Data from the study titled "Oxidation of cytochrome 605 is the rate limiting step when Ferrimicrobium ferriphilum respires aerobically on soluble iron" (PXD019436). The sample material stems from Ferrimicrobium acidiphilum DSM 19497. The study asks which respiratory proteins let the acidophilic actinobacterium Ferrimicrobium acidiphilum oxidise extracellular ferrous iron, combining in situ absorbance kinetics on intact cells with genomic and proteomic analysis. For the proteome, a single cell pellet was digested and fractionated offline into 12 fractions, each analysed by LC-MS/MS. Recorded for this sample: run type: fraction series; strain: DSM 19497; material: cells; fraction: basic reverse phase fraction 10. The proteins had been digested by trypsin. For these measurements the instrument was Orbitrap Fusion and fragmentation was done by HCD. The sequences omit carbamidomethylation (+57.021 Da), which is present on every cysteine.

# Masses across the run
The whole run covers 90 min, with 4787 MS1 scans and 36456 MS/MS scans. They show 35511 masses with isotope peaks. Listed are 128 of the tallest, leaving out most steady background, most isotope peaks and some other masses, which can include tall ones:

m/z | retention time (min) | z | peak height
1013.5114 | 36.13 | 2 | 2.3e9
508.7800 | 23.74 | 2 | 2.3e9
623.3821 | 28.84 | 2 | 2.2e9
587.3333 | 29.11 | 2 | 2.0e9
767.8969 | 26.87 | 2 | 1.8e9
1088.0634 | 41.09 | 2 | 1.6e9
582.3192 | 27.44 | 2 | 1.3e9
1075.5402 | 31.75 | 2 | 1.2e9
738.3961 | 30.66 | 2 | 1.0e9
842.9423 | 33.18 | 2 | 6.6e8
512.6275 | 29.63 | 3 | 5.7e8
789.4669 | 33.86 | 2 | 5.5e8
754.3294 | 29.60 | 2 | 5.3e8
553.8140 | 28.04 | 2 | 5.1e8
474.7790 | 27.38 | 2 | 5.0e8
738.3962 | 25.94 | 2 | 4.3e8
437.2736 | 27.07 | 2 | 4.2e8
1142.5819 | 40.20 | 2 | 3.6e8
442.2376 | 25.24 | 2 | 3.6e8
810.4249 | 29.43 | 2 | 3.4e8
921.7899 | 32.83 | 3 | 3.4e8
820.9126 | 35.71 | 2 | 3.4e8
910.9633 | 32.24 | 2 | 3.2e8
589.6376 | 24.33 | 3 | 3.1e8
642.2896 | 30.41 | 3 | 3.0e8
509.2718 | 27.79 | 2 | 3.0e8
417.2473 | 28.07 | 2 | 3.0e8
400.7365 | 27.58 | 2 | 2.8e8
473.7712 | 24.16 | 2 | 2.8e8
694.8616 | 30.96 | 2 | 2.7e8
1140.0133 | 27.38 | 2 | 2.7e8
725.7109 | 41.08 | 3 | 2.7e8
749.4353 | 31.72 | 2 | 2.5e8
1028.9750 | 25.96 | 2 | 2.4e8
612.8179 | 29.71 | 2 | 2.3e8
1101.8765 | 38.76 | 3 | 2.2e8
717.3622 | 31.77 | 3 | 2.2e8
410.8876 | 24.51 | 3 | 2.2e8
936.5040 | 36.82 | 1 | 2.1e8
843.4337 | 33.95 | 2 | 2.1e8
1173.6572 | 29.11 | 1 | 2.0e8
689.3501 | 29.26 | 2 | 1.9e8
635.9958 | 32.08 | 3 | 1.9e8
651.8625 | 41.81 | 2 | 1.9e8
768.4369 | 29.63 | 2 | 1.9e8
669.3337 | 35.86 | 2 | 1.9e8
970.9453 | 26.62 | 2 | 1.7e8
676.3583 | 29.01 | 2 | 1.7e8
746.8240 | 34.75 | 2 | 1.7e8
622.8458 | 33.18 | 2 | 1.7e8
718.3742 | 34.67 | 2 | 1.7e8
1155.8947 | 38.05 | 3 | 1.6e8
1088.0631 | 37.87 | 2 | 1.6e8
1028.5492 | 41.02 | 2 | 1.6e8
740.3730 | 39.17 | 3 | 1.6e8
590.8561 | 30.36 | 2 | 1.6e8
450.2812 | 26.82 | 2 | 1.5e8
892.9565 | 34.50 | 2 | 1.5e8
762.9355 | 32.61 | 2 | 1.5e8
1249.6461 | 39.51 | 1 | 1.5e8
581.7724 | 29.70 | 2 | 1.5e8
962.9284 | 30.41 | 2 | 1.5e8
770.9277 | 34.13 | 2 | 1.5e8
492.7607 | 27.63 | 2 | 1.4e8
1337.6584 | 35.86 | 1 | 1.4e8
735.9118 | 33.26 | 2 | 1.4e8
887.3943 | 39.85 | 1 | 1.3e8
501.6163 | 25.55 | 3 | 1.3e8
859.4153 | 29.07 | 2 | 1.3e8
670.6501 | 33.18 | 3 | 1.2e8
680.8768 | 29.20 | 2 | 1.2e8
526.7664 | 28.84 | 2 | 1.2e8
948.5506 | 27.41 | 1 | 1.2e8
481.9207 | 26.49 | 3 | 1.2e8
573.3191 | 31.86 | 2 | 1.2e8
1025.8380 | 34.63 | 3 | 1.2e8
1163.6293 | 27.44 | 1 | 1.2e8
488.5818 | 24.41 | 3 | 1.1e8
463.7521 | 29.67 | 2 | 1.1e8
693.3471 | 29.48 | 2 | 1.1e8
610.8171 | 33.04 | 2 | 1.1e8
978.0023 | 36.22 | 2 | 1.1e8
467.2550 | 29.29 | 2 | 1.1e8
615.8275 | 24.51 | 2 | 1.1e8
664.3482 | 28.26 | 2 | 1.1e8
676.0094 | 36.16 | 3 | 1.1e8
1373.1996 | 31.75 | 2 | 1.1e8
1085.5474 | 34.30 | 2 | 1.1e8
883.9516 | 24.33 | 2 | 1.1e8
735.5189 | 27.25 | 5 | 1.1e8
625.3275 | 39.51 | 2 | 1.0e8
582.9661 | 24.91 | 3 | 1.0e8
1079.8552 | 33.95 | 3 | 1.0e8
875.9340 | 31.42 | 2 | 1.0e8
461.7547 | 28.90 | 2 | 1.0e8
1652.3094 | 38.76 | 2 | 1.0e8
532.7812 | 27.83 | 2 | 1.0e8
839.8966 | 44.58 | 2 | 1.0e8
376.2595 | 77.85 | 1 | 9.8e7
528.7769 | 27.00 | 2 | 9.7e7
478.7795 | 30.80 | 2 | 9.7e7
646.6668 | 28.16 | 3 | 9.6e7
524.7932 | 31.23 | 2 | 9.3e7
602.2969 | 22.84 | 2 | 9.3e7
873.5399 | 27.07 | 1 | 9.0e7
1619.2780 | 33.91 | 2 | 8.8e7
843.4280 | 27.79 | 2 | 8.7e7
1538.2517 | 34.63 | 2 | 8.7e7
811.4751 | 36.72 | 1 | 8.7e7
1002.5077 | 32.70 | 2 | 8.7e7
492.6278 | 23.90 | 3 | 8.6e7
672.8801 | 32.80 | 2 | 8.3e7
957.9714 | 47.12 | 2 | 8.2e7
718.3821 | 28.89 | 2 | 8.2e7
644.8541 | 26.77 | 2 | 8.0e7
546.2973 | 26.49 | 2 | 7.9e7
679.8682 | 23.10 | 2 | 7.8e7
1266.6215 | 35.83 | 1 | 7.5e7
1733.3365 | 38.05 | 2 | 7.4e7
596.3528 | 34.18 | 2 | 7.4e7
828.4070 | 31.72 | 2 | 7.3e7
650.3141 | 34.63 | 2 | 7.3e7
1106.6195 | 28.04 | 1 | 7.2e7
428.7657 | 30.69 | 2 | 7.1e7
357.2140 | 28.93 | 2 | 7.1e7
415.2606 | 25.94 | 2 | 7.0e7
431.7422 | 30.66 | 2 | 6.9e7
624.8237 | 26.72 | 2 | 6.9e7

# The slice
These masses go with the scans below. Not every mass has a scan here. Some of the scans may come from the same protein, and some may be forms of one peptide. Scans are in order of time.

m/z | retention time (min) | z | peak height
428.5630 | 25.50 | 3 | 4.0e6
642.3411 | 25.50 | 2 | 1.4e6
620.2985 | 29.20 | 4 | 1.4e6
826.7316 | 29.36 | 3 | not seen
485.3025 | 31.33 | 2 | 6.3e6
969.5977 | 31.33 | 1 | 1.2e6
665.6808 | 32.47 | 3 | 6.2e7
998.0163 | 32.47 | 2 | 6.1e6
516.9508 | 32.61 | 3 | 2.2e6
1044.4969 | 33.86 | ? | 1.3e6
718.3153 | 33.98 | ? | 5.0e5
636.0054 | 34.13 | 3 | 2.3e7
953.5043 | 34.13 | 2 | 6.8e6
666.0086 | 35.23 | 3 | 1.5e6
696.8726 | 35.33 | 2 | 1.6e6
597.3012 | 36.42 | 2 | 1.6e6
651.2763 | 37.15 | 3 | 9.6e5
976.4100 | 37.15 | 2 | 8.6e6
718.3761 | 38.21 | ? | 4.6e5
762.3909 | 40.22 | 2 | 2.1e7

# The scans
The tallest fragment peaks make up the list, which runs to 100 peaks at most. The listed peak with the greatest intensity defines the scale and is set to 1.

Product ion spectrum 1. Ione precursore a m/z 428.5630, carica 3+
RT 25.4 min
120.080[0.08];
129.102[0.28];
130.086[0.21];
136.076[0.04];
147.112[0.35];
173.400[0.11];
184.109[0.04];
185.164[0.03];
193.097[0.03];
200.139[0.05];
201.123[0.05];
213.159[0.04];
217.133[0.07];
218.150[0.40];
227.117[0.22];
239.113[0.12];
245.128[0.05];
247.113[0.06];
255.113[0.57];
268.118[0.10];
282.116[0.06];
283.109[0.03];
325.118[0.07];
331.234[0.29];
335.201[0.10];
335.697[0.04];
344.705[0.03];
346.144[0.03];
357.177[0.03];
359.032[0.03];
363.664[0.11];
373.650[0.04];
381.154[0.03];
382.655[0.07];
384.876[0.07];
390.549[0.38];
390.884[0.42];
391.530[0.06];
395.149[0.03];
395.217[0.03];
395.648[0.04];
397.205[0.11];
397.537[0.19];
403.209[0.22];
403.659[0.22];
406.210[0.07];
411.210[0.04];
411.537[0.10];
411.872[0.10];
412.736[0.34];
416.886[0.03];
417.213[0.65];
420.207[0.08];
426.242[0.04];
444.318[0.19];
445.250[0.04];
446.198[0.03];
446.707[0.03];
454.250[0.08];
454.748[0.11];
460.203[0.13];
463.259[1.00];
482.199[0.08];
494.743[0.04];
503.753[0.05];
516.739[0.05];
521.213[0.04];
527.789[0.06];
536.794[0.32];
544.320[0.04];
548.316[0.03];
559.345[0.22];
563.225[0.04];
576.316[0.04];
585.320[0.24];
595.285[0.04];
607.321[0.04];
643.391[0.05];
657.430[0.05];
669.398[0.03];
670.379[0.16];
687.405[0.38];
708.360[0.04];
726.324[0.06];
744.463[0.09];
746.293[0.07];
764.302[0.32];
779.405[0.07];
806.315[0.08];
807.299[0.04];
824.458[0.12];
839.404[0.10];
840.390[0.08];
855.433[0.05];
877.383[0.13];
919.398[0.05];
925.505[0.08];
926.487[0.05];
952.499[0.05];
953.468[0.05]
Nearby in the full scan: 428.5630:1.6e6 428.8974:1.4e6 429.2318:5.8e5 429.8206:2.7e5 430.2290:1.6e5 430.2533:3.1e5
Best match: NPFTHQDLLAK
Estimated confidence: 99%
Matched peaks:
imm(F): 120.080
y1-H2O: 129.102
y1-NH3: 130.086
y1: 147.112
a2: 184.109
y2-H2O: 200.139
y2-NH3: 201.123
int PF-CO: 217.133
y2: 218.150
int TH: 239.113
int PF: 245.128
y3: 331.234
y6-H2O^2: 335.201
int QDL: 357.177
int HQD: 381.154
y10^3: 390.549
y10^3+i: 390.884
y7^2: 412.736
y4: 444.318
y8-H2O^2: 454.250
y8-NH3^2: 454.748
y8^2: 463.259
int THQD: 482.199
y9-H2O^2: 527.789
y9^2: 536.794
y5: 559.345
y10-H2O^2: 576.316
y10^2: 585.320
y6-H2O: 669.398
y6-NH3: 670.379
y6: 687.405
int PFTHQD: 726.324
y7: 824.458
y8: 925.505

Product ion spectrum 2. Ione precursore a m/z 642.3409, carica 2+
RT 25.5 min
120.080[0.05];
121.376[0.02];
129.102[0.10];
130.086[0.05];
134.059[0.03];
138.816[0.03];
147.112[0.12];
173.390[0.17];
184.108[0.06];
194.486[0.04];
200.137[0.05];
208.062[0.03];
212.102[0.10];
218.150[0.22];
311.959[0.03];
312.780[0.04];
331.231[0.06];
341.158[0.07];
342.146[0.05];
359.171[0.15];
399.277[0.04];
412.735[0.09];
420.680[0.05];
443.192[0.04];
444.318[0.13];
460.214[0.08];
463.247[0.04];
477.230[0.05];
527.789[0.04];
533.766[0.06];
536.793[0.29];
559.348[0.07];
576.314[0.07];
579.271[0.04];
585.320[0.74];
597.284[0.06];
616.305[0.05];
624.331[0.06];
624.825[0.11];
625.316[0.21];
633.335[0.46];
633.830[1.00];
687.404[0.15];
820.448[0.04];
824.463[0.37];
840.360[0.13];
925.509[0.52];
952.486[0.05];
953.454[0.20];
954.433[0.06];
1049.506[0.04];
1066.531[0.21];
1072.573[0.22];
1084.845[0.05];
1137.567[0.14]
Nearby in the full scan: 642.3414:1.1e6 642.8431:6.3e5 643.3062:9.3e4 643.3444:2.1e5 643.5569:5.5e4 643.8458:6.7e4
The same neutral mass as scan 1, in a different charge state and at about the same time. Recurring here: that scan's y4, y5, y6, y7, y7^2, y8, y9^2 and y10^2.
Best match: NPFTHQDLLAK
Estimated confidence: 99%
Matched peaks:
imm(F): 120.080
y1-H2O: 129.102
y1-NH3: 130.086
y1: 147.112
a2: 184.108
y2-H2O: 200.137
b2: 212.102
y2: 218.150
y3: 331.231
b3-H2O: 341.158
b3-NH3: 342.146
b3: 359.171
y7^2: 412.735
b7^2: 420.680
b4-NH3: 443.192
y4: 444.318
b4: 460.214
b8^2: 477.230
y9-H2O^2: 527.789
b9^2: 533.766
y9^2: 536.793
y5: 559.348
y10-H2O^2: 576.314
b5-H2O: 579.271
y10^2: 585.320
b5: 597.284
precursor-H2O^2: 633.335
precursor-NH3^2: 633.830
y6: 687.404
y7: 824.463
b7: 840.360
y8: 925.509
b8: 953.454
b9-NH3: 1049.506
b9: 1066.531
y9: 1072.573
b10: 1137.567

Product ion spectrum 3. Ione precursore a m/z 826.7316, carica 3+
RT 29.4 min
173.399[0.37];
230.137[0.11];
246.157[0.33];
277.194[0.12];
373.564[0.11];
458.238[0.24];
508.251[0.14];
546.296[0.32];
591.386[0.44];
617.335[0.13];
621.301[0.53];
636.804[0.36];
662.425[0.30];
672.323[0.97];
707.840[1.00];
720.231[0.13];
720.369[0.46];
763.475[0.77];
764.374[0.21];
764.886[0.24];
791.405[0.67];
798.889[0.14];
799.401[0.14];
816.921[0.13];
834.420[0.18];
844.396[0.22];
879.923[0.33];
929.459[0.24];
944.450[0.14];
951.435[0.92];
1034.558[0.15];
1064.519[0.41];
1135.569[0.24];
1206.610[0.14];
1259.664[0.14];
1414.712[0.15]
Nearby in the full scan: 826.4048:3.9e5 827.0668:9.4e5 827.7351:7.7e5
Best match: IGSSHPDHLAAGEAALCAVYPDAR
Estimated confidence: 90%
Matched peaks:
y2: 246.157
y4: 458.238
b10^2: 508.251
y5: 621.301
b13^2: 636.804
b14^2: 672.323
b15^2: 707.840
y6: 720.369
b16^2: 764.374
y7: 791.405
b17^2: 844.396
b18^2: 879.923
b19^2: 929.459
b9: 944.450
y8: 951.435
y9: 1064.519
y10: 1135.569
y11: 1206.610

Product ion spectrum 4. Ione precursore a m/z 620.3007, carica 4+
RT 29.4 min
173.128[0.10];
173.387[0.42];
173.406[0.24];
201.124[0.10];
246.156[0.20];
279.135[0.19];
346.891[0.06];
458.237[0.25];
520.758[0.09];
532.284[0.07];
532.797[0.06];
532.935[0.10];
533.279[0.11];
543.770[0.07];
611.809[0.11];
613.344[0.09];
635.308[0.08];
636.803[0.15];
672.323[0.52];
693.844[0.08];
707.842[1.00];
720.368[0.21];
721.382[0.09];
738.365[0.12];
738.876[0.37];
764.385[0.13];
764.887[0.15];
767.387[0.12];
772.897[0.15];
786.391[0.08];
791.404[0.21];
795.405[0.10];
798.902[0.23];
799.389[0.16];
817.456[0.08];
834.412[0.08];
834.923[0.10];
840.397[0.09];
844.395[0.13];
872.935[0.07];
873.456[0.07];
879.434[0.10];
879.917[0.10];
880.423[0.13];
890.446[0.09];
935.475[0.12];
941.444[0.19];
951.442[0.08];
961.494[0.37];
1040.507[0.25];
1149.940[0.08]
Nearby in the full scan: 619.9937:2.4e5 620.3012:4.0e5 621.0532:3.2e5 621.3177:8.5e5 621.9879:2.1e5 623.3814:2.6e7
Same neutral mass as scan 3, in a different charge state and at about the same time. The peaks in common include scan 3's b16^2, b17^2, b18^2, y2, y4, y6, y7 and y8.
Best match: IGSSHPDHLAAGEAALCAVYPDAR
Estimated confidence: 90%
Matched peaks:
y2: 246.156
y4: 458.237
b11^2: 543.770
b13^2: 636.803
b14^2: 672.323
b15^2: 707.842
y6: 720.368
b16^2: 764.385
b16^2+i: 764.887
y7: 791.404
b17^2: 844.395
b18^2: 879.917
b18^2+i: 880.423
y18-H2O^2: 941.444
y8: 951.442

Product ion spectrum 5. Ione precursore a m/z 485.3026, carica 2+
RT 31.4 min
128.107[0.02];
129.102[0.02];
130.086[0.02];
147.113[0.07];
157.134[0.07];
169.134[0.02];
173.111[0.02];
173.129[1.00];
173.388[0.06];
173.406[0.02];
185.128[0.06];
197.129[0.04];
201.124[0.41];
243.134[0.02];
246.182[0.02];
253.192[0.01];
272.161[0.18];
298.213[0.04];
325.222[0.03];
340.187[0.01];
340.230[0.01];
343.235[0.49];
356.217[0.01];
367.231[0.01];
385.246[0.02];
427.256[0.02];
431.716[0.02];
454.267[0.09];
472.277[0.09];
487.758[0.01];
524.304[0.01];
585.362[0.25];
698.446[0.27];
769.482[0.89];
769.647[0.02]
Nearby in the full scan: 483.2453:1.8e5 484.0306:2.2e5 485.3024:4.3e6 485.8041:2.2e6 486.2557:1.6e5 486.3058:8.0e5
Best match: SLALLEPVK
Estimated confidence: 99%
Matched peaks:
y1-H2O: 129.102
y1-NH3: 130.086
y1: 147.113
int LA-CO: 157.134
int PV-CO: 169.134
a2: 173.129
int LA: 185.128
int PV: 197.129
b2: 201.124
int LE: 243.134
y2: 246.182
b3: 272.161
int LAL: 298.213
y3-H2O: 325.222
int LEP: 340.187
y3: 343.235
int LLE: 356.217
b4-H2O: 367.231
b4: 385.246
int ALLE: 427.256
y4-H2O: 454.267
y4: 472.277
y5: 585.362
y6: 698.446
y7: 769.482

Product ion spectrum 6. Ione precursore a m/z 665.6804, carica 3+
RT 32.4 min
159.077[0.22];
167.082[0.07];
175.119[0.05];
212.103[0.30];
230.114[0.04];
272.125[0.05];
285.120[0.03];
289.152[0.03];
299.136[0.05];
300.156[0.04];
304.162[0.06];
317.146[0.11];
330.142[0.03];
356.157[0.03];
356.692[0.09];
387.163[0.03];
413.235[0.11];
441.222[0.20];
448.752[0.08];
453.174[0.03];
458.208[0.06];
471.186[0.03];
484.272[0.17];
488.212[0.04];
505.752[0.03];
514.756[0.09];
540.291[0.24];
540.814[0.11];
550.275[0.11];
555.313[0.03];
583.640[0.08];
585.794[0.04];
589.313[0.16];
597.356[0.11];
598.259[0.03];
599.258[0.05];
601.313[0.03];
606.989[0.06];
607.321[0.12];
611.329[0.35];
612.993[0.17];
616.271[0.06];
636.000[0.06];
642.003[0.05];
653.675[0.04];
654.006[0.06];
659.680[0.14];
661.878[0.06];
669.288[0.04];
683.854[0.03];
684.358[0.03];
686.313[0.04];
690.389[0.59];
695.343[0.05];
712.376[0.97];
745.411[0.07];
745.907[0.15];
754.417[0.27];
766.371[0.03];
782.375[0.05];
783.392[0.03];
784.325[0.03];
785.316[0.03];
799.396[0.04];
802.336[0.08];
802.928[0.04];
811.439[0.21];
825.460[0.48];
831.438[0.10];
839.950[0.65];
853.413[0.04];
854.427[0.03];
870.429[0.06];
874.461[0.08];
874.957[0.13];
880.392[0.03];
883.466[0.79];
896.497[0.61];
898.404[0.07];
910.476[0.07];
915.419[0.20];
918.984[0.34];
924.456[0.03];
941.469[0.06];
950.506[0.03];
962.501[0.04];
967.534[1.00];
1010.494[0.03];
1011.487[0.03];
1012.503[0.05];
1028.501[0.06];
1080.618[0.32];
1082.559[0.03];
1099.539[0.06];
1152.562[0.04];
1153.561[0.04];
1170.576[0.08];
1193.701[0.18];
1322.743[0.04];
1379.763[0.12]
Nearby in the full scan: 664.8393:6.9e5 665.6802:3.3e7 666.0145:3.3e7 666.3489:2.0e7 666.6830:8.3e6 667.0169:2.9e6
Best match: ASASGNQGELIAAITAVHER
Estimated confidence: 99%
Matched peaks:
b2: 159.077
y1: 175.119
b3-H2O: 212.103
b3: 230.114
a4: 289.152
b4-H2O: 299.136
int GEL: 300.156
y2: 304.162
b4: 317.146
int ASGN: 330.142
b5-H2O: 356.157
y6^2: 356.692
int SGNQ: 387.163
y7^2: 413.235
y3: 441.222
y8^2: 448.752
b6-NH3: 471.186
y9^2: 484.272
b6: 488.212
y4: 540.291
y10^2: 540.814
y17^3: 589.313
y11^2: 597.356
b7-H2O: 598.259
y5: 611.329
y18^3: 612.993
b7: 616.271
y19^3: 642.003
precursor-H2O^3: 659.680
y12^2: 661.878
y13^2: 690.389
y6-NH3: 695.343
y6: 712.376
y14-H2O^2: 745.411
y14-NH3^2: 745.907
y14^2: 754.417
b9-H2O: 784.325
b9-NH3: 785.316
b9: 802.336
y15-NH3^2: 802.928
y15^2: 811.439
y7: 825.460
y16-NH3^2: 831.438
y16^2: 839.950
y17-H2O^2: 874.461
y17-NH3^2: 874.957
y17^2: 883.466
y8: 896.497
y18-NH3^2: 910.476
b10: 915.419
y18^2: 918.984
y9-NH3: 950.506
y19^2: 962.501
y9: 967.534
b11-H2O: 1010.494
b11: 1028.501
y10: 1080.618
b12: 1099.539
b13-H2O: 1152.562
b13-NH3: 1153.561
b13: 1170.576
y11: 1193.701
y12: 1322.743
y13: 1379.763

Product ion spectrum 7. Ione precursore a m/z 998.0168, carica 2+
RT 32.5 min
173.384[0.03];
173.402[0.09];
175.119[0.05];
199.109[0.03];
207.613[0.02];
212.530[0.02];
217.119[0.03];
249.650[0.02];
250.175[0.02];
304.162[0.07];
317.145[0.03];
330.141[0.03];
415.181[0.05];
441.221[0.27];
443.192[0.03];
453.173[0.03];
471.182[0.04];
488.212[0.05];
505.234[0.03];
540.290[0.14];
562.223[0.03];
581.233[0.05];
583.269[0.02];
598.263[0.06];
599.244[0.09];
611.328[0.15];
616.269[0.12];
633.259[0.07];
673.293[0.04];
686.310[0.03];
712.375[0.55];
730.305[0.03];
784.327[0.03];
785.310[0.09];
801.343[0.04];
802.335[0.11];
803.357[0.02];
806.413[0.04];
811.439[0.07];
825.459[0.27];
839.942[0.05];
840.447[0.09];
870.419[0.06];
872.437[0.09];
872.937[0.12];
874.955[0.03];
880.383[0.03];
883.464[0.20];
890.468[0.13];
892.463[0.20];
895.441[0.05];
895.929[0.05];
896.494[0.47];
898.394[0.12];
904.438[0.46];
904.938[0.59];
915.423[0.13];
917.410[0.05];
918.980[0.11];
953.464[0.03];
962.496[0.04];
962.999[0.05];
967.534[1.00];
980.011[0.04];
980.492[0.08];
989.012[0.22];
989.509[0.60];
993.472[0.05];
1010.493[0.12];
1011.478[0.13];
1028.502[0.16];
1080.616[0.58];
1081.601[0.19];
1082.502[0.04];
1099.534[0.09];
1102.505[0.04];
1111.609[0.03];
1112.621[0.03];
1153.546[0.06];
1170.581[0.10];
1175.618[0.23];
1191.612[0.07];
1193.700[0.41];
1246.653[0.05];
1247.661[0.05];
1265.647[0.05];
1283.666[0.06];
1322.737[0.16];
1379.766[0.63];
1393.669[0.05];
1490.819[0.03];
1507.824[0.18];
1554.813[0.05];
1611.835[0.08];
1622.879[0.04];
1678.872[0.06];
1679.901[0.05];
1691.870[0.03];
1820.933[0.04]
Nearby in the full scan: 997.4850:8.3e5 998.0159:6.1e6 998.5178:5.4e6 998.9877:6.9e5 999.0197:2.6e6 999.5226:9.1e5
Same neutral mass as scan 6, in a different charge state and at about the same time. Shared peaks include that scan's y11, y12, y13, y15^2, y16^2, y17^2, y18^2 and y19^2.
Best match: ASASGNQGELIAAITAVHER
Estimated confidence: 99%
Matched peaks:
y1: 175.119
y2: 304.162
b4: 317.145
int ASGN: 330.141
y3: 441.221
b6-NH3: 471.182
b6: 488.212
y4: 540.290
b7-H2O: 598.263
b7-NH3: 599.244
y5: 611.328
b7: 616.269
b8: 673.293
y6: 712.375
b9-H2O: 784.327
b9-NH3: 785.310
b9: 802.335
y15^2: 811.439
y7: 825.459
y16^2: 839.942
y16^2+i: 840.447
y17-NH3^2: 874.955
y17^2: 883.464
y8: 896.494
b10-NH3: 898.394
b10: 915.423
y18^2: 918.980
y19^2: 962.496
y19^2+i: 962.999
y9: 967.534
precursor-H2O^2: 989.012
precursor-NH3^2: 989.509
b11-H2O: 1010.493
b11-NH3: 1011.478
b11: 1028.502
y10: 1080.616
b12-NH3: 1082.502
b12: 1099.534
b13-NH3: 1153.546
b13: 1170.581
y11: 1193.700
b14-H2O: 1265.647
b14: 1283.666
y12: 1322.737
y13: 1379.766
y14: 1507.824
b17: 1554.813
y16: 1678.872
b18: 1691.870
b19: 1820.933

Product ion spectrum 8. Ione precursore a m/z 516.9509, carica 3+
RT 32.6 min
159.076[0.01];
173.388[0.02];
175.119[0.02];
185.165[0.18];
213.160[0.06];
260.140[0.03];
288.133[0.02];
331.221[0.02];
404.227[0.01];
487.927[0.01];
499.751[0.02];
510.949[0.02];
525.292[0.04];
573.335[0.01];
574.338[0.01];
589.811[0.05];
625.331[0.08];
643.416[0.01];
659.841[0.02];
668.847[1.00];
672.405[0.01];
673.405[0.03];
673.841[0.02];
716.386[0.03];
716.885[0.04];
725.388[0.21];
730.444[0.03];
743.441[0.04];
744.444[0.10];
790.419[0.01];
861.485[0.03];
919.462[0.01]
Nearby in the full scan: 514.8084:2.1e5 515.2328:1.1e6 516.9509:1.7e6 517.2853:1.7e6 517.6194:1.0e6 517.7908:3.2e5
Best match: VLSAEIEALYERR
Estimated confidence: 99%
Matched peaks:
int SA: 159.076
y1: 175.119
a2: 185.165
b2: 213.160
y2: 331.221
y6^2: 404.227
precursor-H2O^3: 510.949
y8^2: 525.292
y9^2: 589.811
y10^2: 625.331
y11-H2O^2: 659.841
y11^2: 668.847
y12-H2O^2: 716.386
y12-H2O^2+i: 716.885
y12^2: 725.388
y6-NH3: 790.419
y7-NH3: 919.462

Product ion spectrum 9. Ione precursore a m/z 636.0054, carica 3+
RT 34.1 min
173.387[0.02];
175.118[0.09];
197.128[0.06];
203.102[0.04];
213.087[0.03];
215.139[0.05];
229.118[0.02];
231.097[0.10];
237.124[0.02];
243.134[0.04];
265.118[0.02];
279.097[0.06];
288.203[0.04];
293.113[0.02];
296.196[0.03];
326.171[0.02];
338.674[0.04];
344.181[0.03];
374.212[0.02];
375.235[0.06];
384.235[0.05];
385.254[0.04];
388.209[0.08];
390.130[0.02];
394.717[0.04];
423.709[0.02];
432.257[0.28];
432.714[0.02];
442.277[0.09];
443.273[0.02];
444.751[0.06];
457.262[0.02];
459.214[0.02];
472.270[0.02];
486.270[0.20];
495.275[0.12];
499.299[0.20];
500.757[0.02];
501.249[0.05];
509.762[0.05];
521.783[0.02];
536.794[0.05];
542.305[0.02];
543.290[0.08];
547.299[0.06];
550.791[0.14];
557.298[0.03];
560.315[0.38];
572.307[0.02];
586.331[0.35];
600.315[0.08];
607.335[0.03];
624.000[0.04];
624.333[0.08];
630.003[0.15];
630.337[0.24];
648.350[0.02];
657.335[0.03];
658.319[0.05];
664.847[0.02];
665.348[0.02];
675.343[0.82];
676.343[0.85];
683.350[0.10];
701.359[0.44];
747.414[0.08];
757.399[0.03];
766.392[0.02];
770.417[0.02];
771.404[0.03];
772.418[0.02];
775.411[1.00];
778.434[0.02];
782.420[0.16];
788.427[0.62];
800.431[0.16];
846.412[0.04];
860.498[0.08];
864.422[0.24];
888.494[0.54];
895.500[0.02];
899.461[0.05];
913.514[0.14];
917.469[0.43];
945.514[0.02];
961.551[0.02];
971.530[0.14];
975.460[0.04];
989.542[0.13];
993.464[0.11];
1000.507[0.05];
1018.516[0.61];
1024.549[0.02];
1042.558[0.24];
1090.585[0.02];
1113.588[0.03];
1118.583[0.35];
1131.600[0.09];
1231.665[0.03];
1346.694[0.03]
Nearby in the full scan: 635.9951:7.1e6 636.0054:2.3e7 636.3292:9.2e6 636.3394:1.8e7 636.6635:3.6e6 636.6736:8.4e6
Best match: RQVYEVLTELDQGSLR
Estimated confidence: 99%
Matched peaks:
y1: 175.118
int LT-H2O: 197.128
int TE-CO: 203.102
int TE-H2O: 213.087
int LT: 215.139
int EV: 229.118
int TE: 231.097
int EL: 243.134
y2: 288.203
int YE: 293.113
int LTE-H2O: 326.171
b5^2: 338.674
int LTE: 344.181
y3: 375.235
b3: 384.235
b6^2: 388.209
y7^2: 394.717
y4: 432.257
b7^2: 444.751
b8-H2O^2: 486.270
b8^2: 495.275
y9-H2O^2: 500.757
y9-NH3^2: 501.249
y9^2: 509.762
y5-H2O: 542.305
y5-NH3: 543.290
b4: 547.299
b9-H2O^2: 550.791
y10-H2O^2: 557.298
y5: 560.315
b10-H2O^2: 607.335
precursor-H2O^3: 630.003
precursor-H2O^3+i: 630.337
a5: 648.350
y6-H2O: 657.335
b11-H2O^2: 664.847
b11-H2O^2+i: 665.348
y6: 675.343
b5: 676.343
a6: 747.414
b6-H2O: 757.399
b13^2: 766.392
y7-H2O: 770.417
y7-NH3: 771.404
b6: 775.411
y7: 788.427
a7: 860.498
b7: 888.494
y8-H2O: 899.461
y8: 917.469
a8: 961.551
b8-H2O: 971.530
b8: 989.542
y9-H2O: 1000.507
y9: 1018.516
a9: 1090.585
y10-H2O: 1113.588
b9: 1118.583
y10: 1131.600
b10: 1231.665
b11: 1346.694
Probably mixed in: TYVHVTVLEYDSGGPLR, 3+, precursor 635.99. Ions: b2 265.118, y3 385.254, y4 442.277, y5 499.299, y6 586.331, b5 600.315, b6 701.359, b7 800.431, y8 864.422, b8 913.514, y9 993.464, b9 1042.558

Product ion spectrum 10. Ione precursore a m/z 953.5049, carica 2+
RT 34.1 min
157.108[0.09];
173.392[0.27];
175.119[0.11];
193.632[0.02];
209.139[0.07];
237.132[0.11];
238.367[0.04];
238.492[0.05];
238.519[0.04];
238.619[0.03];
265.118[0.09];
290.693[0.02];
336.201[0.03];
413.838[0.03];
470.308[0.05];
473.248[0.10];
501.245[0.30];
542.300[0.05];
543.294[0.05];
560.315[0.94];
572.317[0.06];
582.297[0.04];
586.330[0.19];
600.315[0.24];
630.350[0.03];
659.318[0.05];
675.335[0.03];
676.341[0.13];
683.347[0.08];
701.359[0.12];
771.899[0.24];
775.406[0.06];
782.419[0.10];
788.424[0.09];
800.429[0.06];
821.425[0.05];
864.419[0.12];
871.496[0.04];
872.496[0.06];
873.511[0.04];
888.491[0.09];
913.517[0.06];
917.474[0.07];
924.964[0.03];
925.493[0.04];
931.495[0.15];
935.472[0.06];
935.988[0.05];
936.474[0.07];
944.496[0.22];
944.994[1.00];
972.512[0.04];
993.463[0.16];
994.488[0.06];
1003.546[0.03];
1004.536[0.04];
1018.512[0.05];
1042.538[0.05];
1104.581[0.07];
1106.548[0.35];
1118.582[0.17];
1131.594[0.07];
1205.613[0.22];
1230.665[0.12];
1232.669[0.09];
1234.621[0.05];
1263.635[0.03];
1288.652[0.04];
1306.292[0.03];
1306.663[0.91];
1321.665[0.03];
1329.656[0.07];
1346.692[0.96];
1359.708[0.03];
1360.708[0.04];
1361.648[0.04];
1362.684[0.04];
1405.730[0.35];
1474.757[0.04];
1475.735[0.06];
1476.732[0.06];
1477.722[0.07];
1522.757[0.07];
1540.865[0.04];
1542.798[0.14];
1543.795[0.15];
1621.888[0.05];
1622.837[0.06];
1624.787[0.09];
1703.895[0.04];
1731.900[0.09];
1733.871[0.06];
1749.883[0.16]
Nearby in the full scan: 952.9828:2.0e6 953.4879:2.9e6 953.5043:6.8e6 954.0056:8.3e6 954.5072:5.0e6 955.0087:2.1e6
Same neutral mass as scan 9, at another charge and at about the same time. Shared peaks include scan 9's b11, y1, y5, y6, y7, y8, y9 and y10.
Best match: RQVYEVLTELDQGSLR
Estimated confidence: 99%
Matched peaks:
y1-H2O: 157.108
y1: 175.119
y9-NH3^2: 501.245
y5-H2O: 542.300
y5-NH3: 543.294
y5: 560.315
b5-NH3: 659.318
y6: 675.335
b5: 676.341
b6: 775.406
y7: 788.424
b7: 888.491
y8: 917.474
precursor-H2O^2: 944.496
precursor-NH3^2: 944.994
b8-NH3: 972.512
y9: 1018.512
b9: 1118.582
y10: 1131.594
y11: 1230.665
b11-NH3: 1329.656
b11: 1346.692
y12: 1359.708
y12+i: 1360.708
b12: 1474.757
y13: 1522.757
a15: 1703.895
b15: 1731.900
y15: 1749.883
Probably mixed in: TYVHVTVLEYDSGGPLR, 2+, precursor 953.49. Ions: b2 265.118, y6 586.330, b5 600.315, b6 701.359, b7 800.429, y8 864.419, b8 913.517, y9 993.463, y10 1106.548, b10 1205.613, y12 1306.663, y13 1405.730

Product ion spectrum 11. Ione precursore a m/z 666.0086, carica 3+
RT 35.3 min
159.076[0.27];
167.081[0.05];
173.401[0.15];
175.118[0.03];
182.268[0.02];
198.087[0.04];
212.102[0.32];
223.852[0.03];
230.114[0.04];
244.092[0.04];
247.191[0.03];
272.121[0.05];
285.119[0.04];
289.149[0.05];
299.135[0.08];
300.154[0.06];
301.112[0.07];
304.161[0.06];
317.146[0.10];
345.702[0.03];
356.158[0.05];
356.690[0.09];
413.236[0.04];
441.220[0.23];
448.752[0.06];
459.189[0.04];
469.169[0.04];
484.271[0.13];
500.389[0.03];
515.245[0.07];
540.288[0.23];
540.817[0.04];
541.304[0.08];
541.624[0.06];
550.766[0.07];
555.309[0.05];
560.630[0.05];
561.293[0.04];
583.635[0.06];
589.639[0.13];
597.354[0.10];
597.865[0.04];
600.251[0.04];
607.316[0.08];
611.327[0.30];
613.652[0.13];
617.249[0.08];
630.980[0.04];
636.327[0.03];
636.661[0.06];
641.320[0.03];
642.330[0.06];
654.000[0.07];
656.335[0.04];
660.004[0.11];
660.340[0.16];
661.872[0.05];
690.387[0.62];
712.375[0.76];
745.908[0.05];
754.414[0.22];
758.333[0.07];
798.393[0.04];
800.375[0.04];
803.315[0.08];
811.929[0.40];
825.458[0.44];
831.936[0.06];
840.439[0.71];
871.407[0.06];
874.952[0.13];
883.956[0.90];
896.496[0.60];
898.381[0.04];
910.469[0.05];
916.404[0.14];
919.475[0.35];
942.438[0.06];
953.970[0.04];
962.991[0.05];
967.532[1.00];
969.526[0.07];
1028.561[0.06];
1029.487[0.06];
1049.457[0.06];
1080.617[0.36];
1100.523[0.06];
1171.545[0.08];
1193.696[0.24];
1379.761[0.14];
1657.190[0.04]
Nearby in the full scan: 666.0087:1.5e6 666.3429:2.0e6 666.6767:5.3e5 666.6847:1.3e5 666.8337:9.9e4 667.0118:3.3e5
Relative to scan 6, this peptide measures about 0.98 Da heavier. Shared peaks include scan 6's y10, y10^2, y11, y11^2, y12^2, y13, y13^2 and y14^2. Shifted by that mass: scan 6's b7 to 617.249, b9 to 803.315, b10 to 916.404, b11 to 1029.487, b12 to 1100.523.
Best match: ASASGN(deam)QGELIAAITAVHER
Estimated confidence: 95%
Could also be: ASASGNQ(deam)GELIAAITAVHER (5%)
The peaks do not settle the modification site.
Matched peaks under the best match:
b2: 159.076
y1: 175.118
b3-H2O: 212.102
b3: 230.114
int N(deam)Q: 244.092
a4: 289.149
b4-H2O: 299.135
int GEL: 300.154
int GN(deam)Q: 301.112
y2: 304.161
b4: 317.146
b5-H2O: 356.158
y6^2: 356.690
y7^2: 413.236
y3: 441.220
y8^2: 448.752
y9^2: 484.271
y4: 540.288
y10^2: 540.817
y17^3: 589.639
y11^2: 597.354
y5: 611.327
b7: 617.249
y19^3: 642.330
precursor-H2O^3: 660.004
precursor-H2O^3+i: 660.340
y12^2: 661.872
y13^2: 690.387
y6: 712.375
y14-NH3^2: 745.908
y14^2: 754.414
b9: 803.315
y15^2: 811.929
y7: 825.458
y16^2: 840.439
y17-H2O^2: 874.952
y17^2: 883.956
y8: 896.496
y18-H2O^2: 910.469
b10: 916.404
y18^2: 919.475
y19^2: 962.991
y9: 967.532
b11: 1029.487
y10: 1080.617
b12: 1100.523
y11: 1193.696
y13: 1379.761

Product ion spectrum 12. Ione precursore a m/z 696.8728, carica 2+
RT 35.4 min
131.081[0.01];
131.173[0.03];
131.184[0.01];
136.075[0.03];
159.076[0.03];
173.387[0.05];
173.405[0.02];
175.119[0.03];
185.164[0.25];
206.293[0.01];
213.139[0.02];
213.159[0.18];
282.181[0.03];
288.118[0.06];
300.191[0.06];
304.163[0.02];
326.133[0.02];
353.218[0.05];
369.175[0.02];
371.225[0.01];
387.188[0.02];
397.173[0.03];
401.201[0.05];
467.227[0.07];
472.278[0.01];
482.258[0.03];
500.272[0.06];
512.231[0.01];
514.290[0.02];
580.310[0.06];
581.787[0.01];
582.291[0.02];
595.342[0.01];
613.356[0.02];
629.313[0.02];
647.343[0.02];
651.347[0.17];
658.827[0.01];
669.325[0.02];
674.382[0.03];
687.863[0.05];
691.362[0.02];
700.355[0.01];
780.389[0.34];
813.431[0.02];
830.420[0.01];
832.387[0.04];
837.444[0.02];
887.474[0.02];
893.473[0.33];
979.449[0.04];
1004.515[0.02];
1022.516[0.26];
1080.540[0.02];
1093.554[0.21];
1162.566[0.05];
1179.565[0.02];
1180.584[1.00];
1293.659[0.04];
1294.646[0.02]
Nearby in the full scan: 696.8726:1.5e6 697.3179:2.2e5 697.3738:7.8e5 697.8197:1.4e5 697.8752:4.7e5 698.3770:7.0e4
Compared with scan 8, this peptide measures about 156.10 Da lighter. The peaks in common include scan 8's b2 and y1. Shifted by that mass, divided by the ion's charge: that scan's y12^2 to 647.343 (y11^2 here).
Best match: VLSAEIEALYER
Estimated confidence: 99%
Matched peaks:
int SA-CO: 131.081
imm(Y): 136.075
int SA: 159.076
y1: 175.119
a2: 185.164
b2: 213.159
b3-H2O: 282.181
int SAE: 288.118
b3: 300.191
y2: 304.163
b4-H2O: 353.218
b4: 371.225
int LSAE: 401.201
y3: 467.227
a5: 472.278
b5-H2O: 482.258
b5: 500.272
y4: 580.310
y10-H2O^2: 581.787
y10-H2O^2+i: 582.291
b6-H2O: 595.342
b6: 613.356
y11^2: 647.343
y5: 651.347
precursor-H2O^2: 687.863
y6: 780.389
b8: 813.431
y7: 893.473
y8-H2O: 1004.515
y8: 1022.516
y9: 1093.554
y10-H2O: 1162.566
y10: 1180.584
y11: 1293.659

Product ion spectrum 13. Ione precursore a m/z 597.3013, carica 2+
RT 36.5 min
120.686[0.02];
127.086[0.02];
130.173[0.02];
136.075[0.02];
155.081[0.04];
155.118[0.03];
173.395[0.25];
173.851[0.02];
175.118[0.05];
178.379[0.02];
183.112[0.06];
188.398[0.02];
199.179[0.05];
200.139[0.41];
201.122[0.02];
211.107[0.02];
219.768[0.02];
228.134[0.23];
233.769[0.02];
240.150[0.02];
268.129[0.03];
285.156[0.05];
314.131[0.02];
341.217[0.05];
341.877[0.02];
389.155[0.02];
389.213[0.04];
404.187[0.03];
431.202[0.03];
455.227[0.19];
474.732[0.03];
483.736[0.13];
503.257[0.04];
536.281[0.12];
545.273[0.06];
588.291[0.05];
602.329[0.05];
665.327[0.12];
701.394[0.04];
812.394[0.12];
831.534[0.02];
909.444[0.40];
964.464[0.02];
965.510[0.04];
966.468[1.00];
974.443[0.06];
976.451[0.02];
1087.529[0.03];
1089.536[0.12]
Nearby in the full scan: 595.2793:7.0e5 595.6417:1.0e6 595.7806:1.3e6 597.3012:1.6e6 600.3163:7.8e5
Best match: NLGPFEFVDR
Estimated confidence: 99%
Matched peaks:
int GP-CO: 127.086
int GP: 155.081
y1: 175.118
a2: 200.139
b2-NH3: 211.107
b2: 228.134
b3-NH3: 268.129
b3: 285.156
y3: 389.213
y7^2: 455.227
y8-H2O^2: 474.732
y8^2: 483.736
y4: 536.281
precursor-H2O^2: 588.291
y5: 665.327
y6: 812.394
y7: 909.444
y8: 966.468

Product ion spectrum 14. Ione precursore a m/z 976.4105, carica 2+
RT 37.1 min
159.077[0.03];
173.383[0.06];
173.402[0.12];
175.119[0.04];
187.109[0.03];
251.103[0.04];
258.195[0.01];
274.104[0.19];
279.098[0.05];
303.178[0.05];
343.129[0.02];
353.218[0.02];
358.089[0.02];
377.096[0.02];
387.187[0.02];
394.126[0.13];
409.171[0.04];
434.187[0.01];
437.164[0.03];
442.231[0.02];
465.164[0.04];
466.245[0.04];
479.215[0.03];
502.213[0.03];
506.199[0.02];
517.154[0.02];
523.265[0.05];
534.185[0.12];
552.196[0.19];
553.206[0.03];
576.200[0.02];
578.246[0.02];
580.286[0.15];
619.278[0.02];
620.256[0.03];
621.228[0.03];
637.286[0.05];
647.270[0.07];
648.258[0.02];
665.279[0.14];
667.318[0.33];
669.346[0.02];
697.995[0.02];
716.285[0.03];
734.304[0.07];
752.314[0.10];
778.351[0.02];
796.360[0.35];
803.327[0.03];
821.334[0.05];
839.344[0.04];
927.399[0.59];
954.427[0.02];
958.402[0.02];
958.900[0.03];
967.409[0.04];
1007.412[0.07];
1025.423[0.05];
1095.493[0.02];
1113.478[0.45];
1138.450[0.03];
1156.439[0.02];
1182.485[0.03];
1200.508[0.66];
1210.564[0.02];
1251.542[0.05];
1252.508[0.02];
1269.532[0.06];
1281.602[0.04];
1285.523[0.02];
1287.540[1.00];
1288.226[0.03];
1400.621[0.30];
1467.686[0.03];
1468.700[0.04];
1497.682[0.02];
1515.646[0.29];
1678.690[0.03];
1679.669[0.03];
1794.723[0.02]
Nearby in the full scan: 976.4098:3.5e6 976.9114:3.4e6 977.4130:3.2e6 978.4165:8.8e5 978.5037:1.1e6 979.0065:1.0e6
Best match: SADYDLSSWMESGGYQR
Estimated confidence: 99%
Matched peaks:
b2: 159.077
y1: 175.119
int DY-CO: 251.103
b3: 274.104
int DY: 279.098
y2: 303.178
int DYD: 394.126
a4: 409.171
b4: 437.164
int ADYD: 465.164
y3: 466.245
int YDLS: 479.215
y4: 523.265
b5-H2O: 534.185
b5: 552.196
y5: 580.286
a6: 637.286
b6-H2O: 647.270
b6: 665.279
y6: 667.318
b7-H2O: 734.304
b7: 752.314
y7-H2O: 778.351
y7: 796.360
b8-H2O: 821.334
b8: 839.344
y8: 927.399
precursor-H2O^2: 967.409
b9-H2O: 1007.412
b9: 1025.423
y9: 1113.478
b10-H2O: 1138.450
y10-H2O: 1182.485
y10: 1200.508
y11-H2O: 1269.532
b11: 1285.523
y11: 1287.540
y12: 1400.621
y13: 1515.646

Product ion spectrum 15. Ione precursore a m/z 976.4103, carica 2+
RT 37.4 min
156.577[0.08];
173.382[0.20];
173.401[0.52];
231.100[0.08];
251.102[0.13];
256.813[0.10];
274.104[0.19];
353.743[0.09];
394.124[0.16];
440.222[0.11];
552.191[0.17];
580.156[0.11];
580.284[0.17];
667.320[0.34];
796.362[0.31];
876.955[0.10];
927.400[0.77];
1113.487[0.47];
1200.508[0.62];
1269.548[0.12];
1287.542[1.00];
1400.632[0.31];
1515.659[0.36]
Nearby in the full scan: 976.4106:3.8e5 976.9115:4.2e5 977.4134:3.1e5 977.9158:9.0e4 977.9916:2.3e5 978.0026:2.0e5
Same precursor as scan 14 and at about the same time. Shared peaks include that scan's y6, y7, y8, y9, y10, y11, y12 and y13.
Best match: SADYDLSSWMESGGYQR
Estimated confidence: 99%
Matched peaks:
b3: 274.104
int DYD: 394.124
b5: 552.191
y5: 580.284
y6: 667.320
y7: 796.362
y8: 927.400
y9: 1113.487
y10: 1200.508
y11-H2O: 1269.548
y11: 1287.542
y12: 1400.632
y13: 1515.659

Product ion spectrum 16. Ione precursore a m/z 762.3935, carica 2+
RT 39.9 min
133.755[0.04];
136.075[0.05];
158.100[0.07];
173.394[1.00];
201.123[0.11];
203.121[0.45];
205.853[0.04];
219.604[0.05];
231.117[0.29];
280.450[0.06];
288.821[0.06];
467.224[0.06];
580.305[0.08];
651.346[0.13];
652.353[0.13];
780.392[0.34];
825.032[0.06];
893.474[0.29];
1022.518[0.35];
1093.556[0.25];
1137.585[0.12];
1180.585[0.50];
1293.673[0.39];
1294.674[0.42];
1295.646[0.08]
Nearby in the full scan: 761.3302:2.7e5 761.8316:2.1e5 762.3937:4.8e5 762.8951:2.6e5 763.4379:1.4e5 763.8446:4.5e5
Relative to scan 12, the neutral mass is about 131.04 Da heavier. Recurring here: scan 12's y4, y5, y6, y7, y8, y9, y10 and y11.
Best match: MVLSAEIEALYER
Estimated confidence: 99%
Matched peaks:
imm(Y): 136.075
int LS: 201.123
a2: 203.121
b2: 231.117
y3: 467.224
y4: 580.305
y5: 651.346
y6: 780.392
y7: 893.474
y8: 1022.518
y9: 1093.556
y10: 1180.585
y11: 1293.673
y11+i: 1294.674

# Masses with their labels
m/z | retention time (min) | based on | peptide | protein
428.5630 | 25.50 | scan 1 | NPFTHQDLLAK | mca4
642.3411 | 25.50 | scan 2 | NPFTHQDLLAK | mca4
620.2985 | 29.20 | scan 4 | IGSSHPDHLAAGEAALCAVYPDAR | mca4
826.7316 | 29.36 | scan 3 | IGSSHPDHLAAGEAALCAVYPDAR | mca4
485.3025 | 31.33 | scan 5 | SLALLEPVK | mca4
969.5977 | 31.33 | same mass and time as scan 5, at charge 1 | SLALLEPVK | mca4
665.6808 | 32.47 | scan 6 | ASASGNQGELIAAITAVHER | Uncharacterized protein (A0A0D8FVP2)
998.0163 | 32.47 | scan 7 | ASASGNQGELIAAITAVHER | Uncharacterized protein (A0A0D8FVP2)
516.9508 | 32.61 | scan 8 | VLSAEIEALYERR | dapD
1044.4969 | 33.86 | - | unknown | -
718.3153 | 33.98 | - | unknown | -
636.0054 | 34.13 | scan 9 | RQVYEVLTELDQGSLR | dapD
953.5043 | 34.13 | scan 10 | RQVYEVLTELDQGSLR | dapD
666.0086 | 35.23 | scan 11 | ASASGN(deam)QGELIAAITAVHER (site uncertain) | Uncharacterized protein (A0A0D8FVP2)
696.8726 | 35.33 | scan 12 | VLSAEIEALYER | dapD
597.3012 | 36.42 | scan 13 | NLGPFEFVDR | dapD
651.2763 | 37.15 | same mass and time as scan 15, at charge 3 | SADYDLSSWMESGGYQR | Uncharacterized protein (A0A0D8FVP2)
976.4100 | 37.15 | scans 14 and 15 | SADYDLSSWMESGGYQR | Uncharacterized protein (A0A0D8FVP2)
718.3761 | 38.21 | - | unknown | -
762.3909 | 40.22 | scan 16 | MVLSAEIEALYER | dapD

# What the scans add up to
- Scans 1, 2, 3, 4 and 5: 3 peptides of Mycothiol S-conjugate amidase (mca4, A0A0D8FSH4). These scans cover residues 2-10 and 126-160 of its 240 residues.
- Scans 6, 7, 11, 14 and 15: 2 peptides of Uncharacterized protein (FEAC_07740, A0A0D8FVP2). These scans cover residues 42-61 and 75-91 of its 264 residues.
- Scans 8, 9, 10, 12, 13 and 16: 5 peptides of 2,3,4,5-tetrahydropyridine-2,6-dicarboxylate N-succinyltransferase (dapD, A0A0D8FWR3). These scans cover residues 1-14, 26-41 and 75-84 of its 274 residues.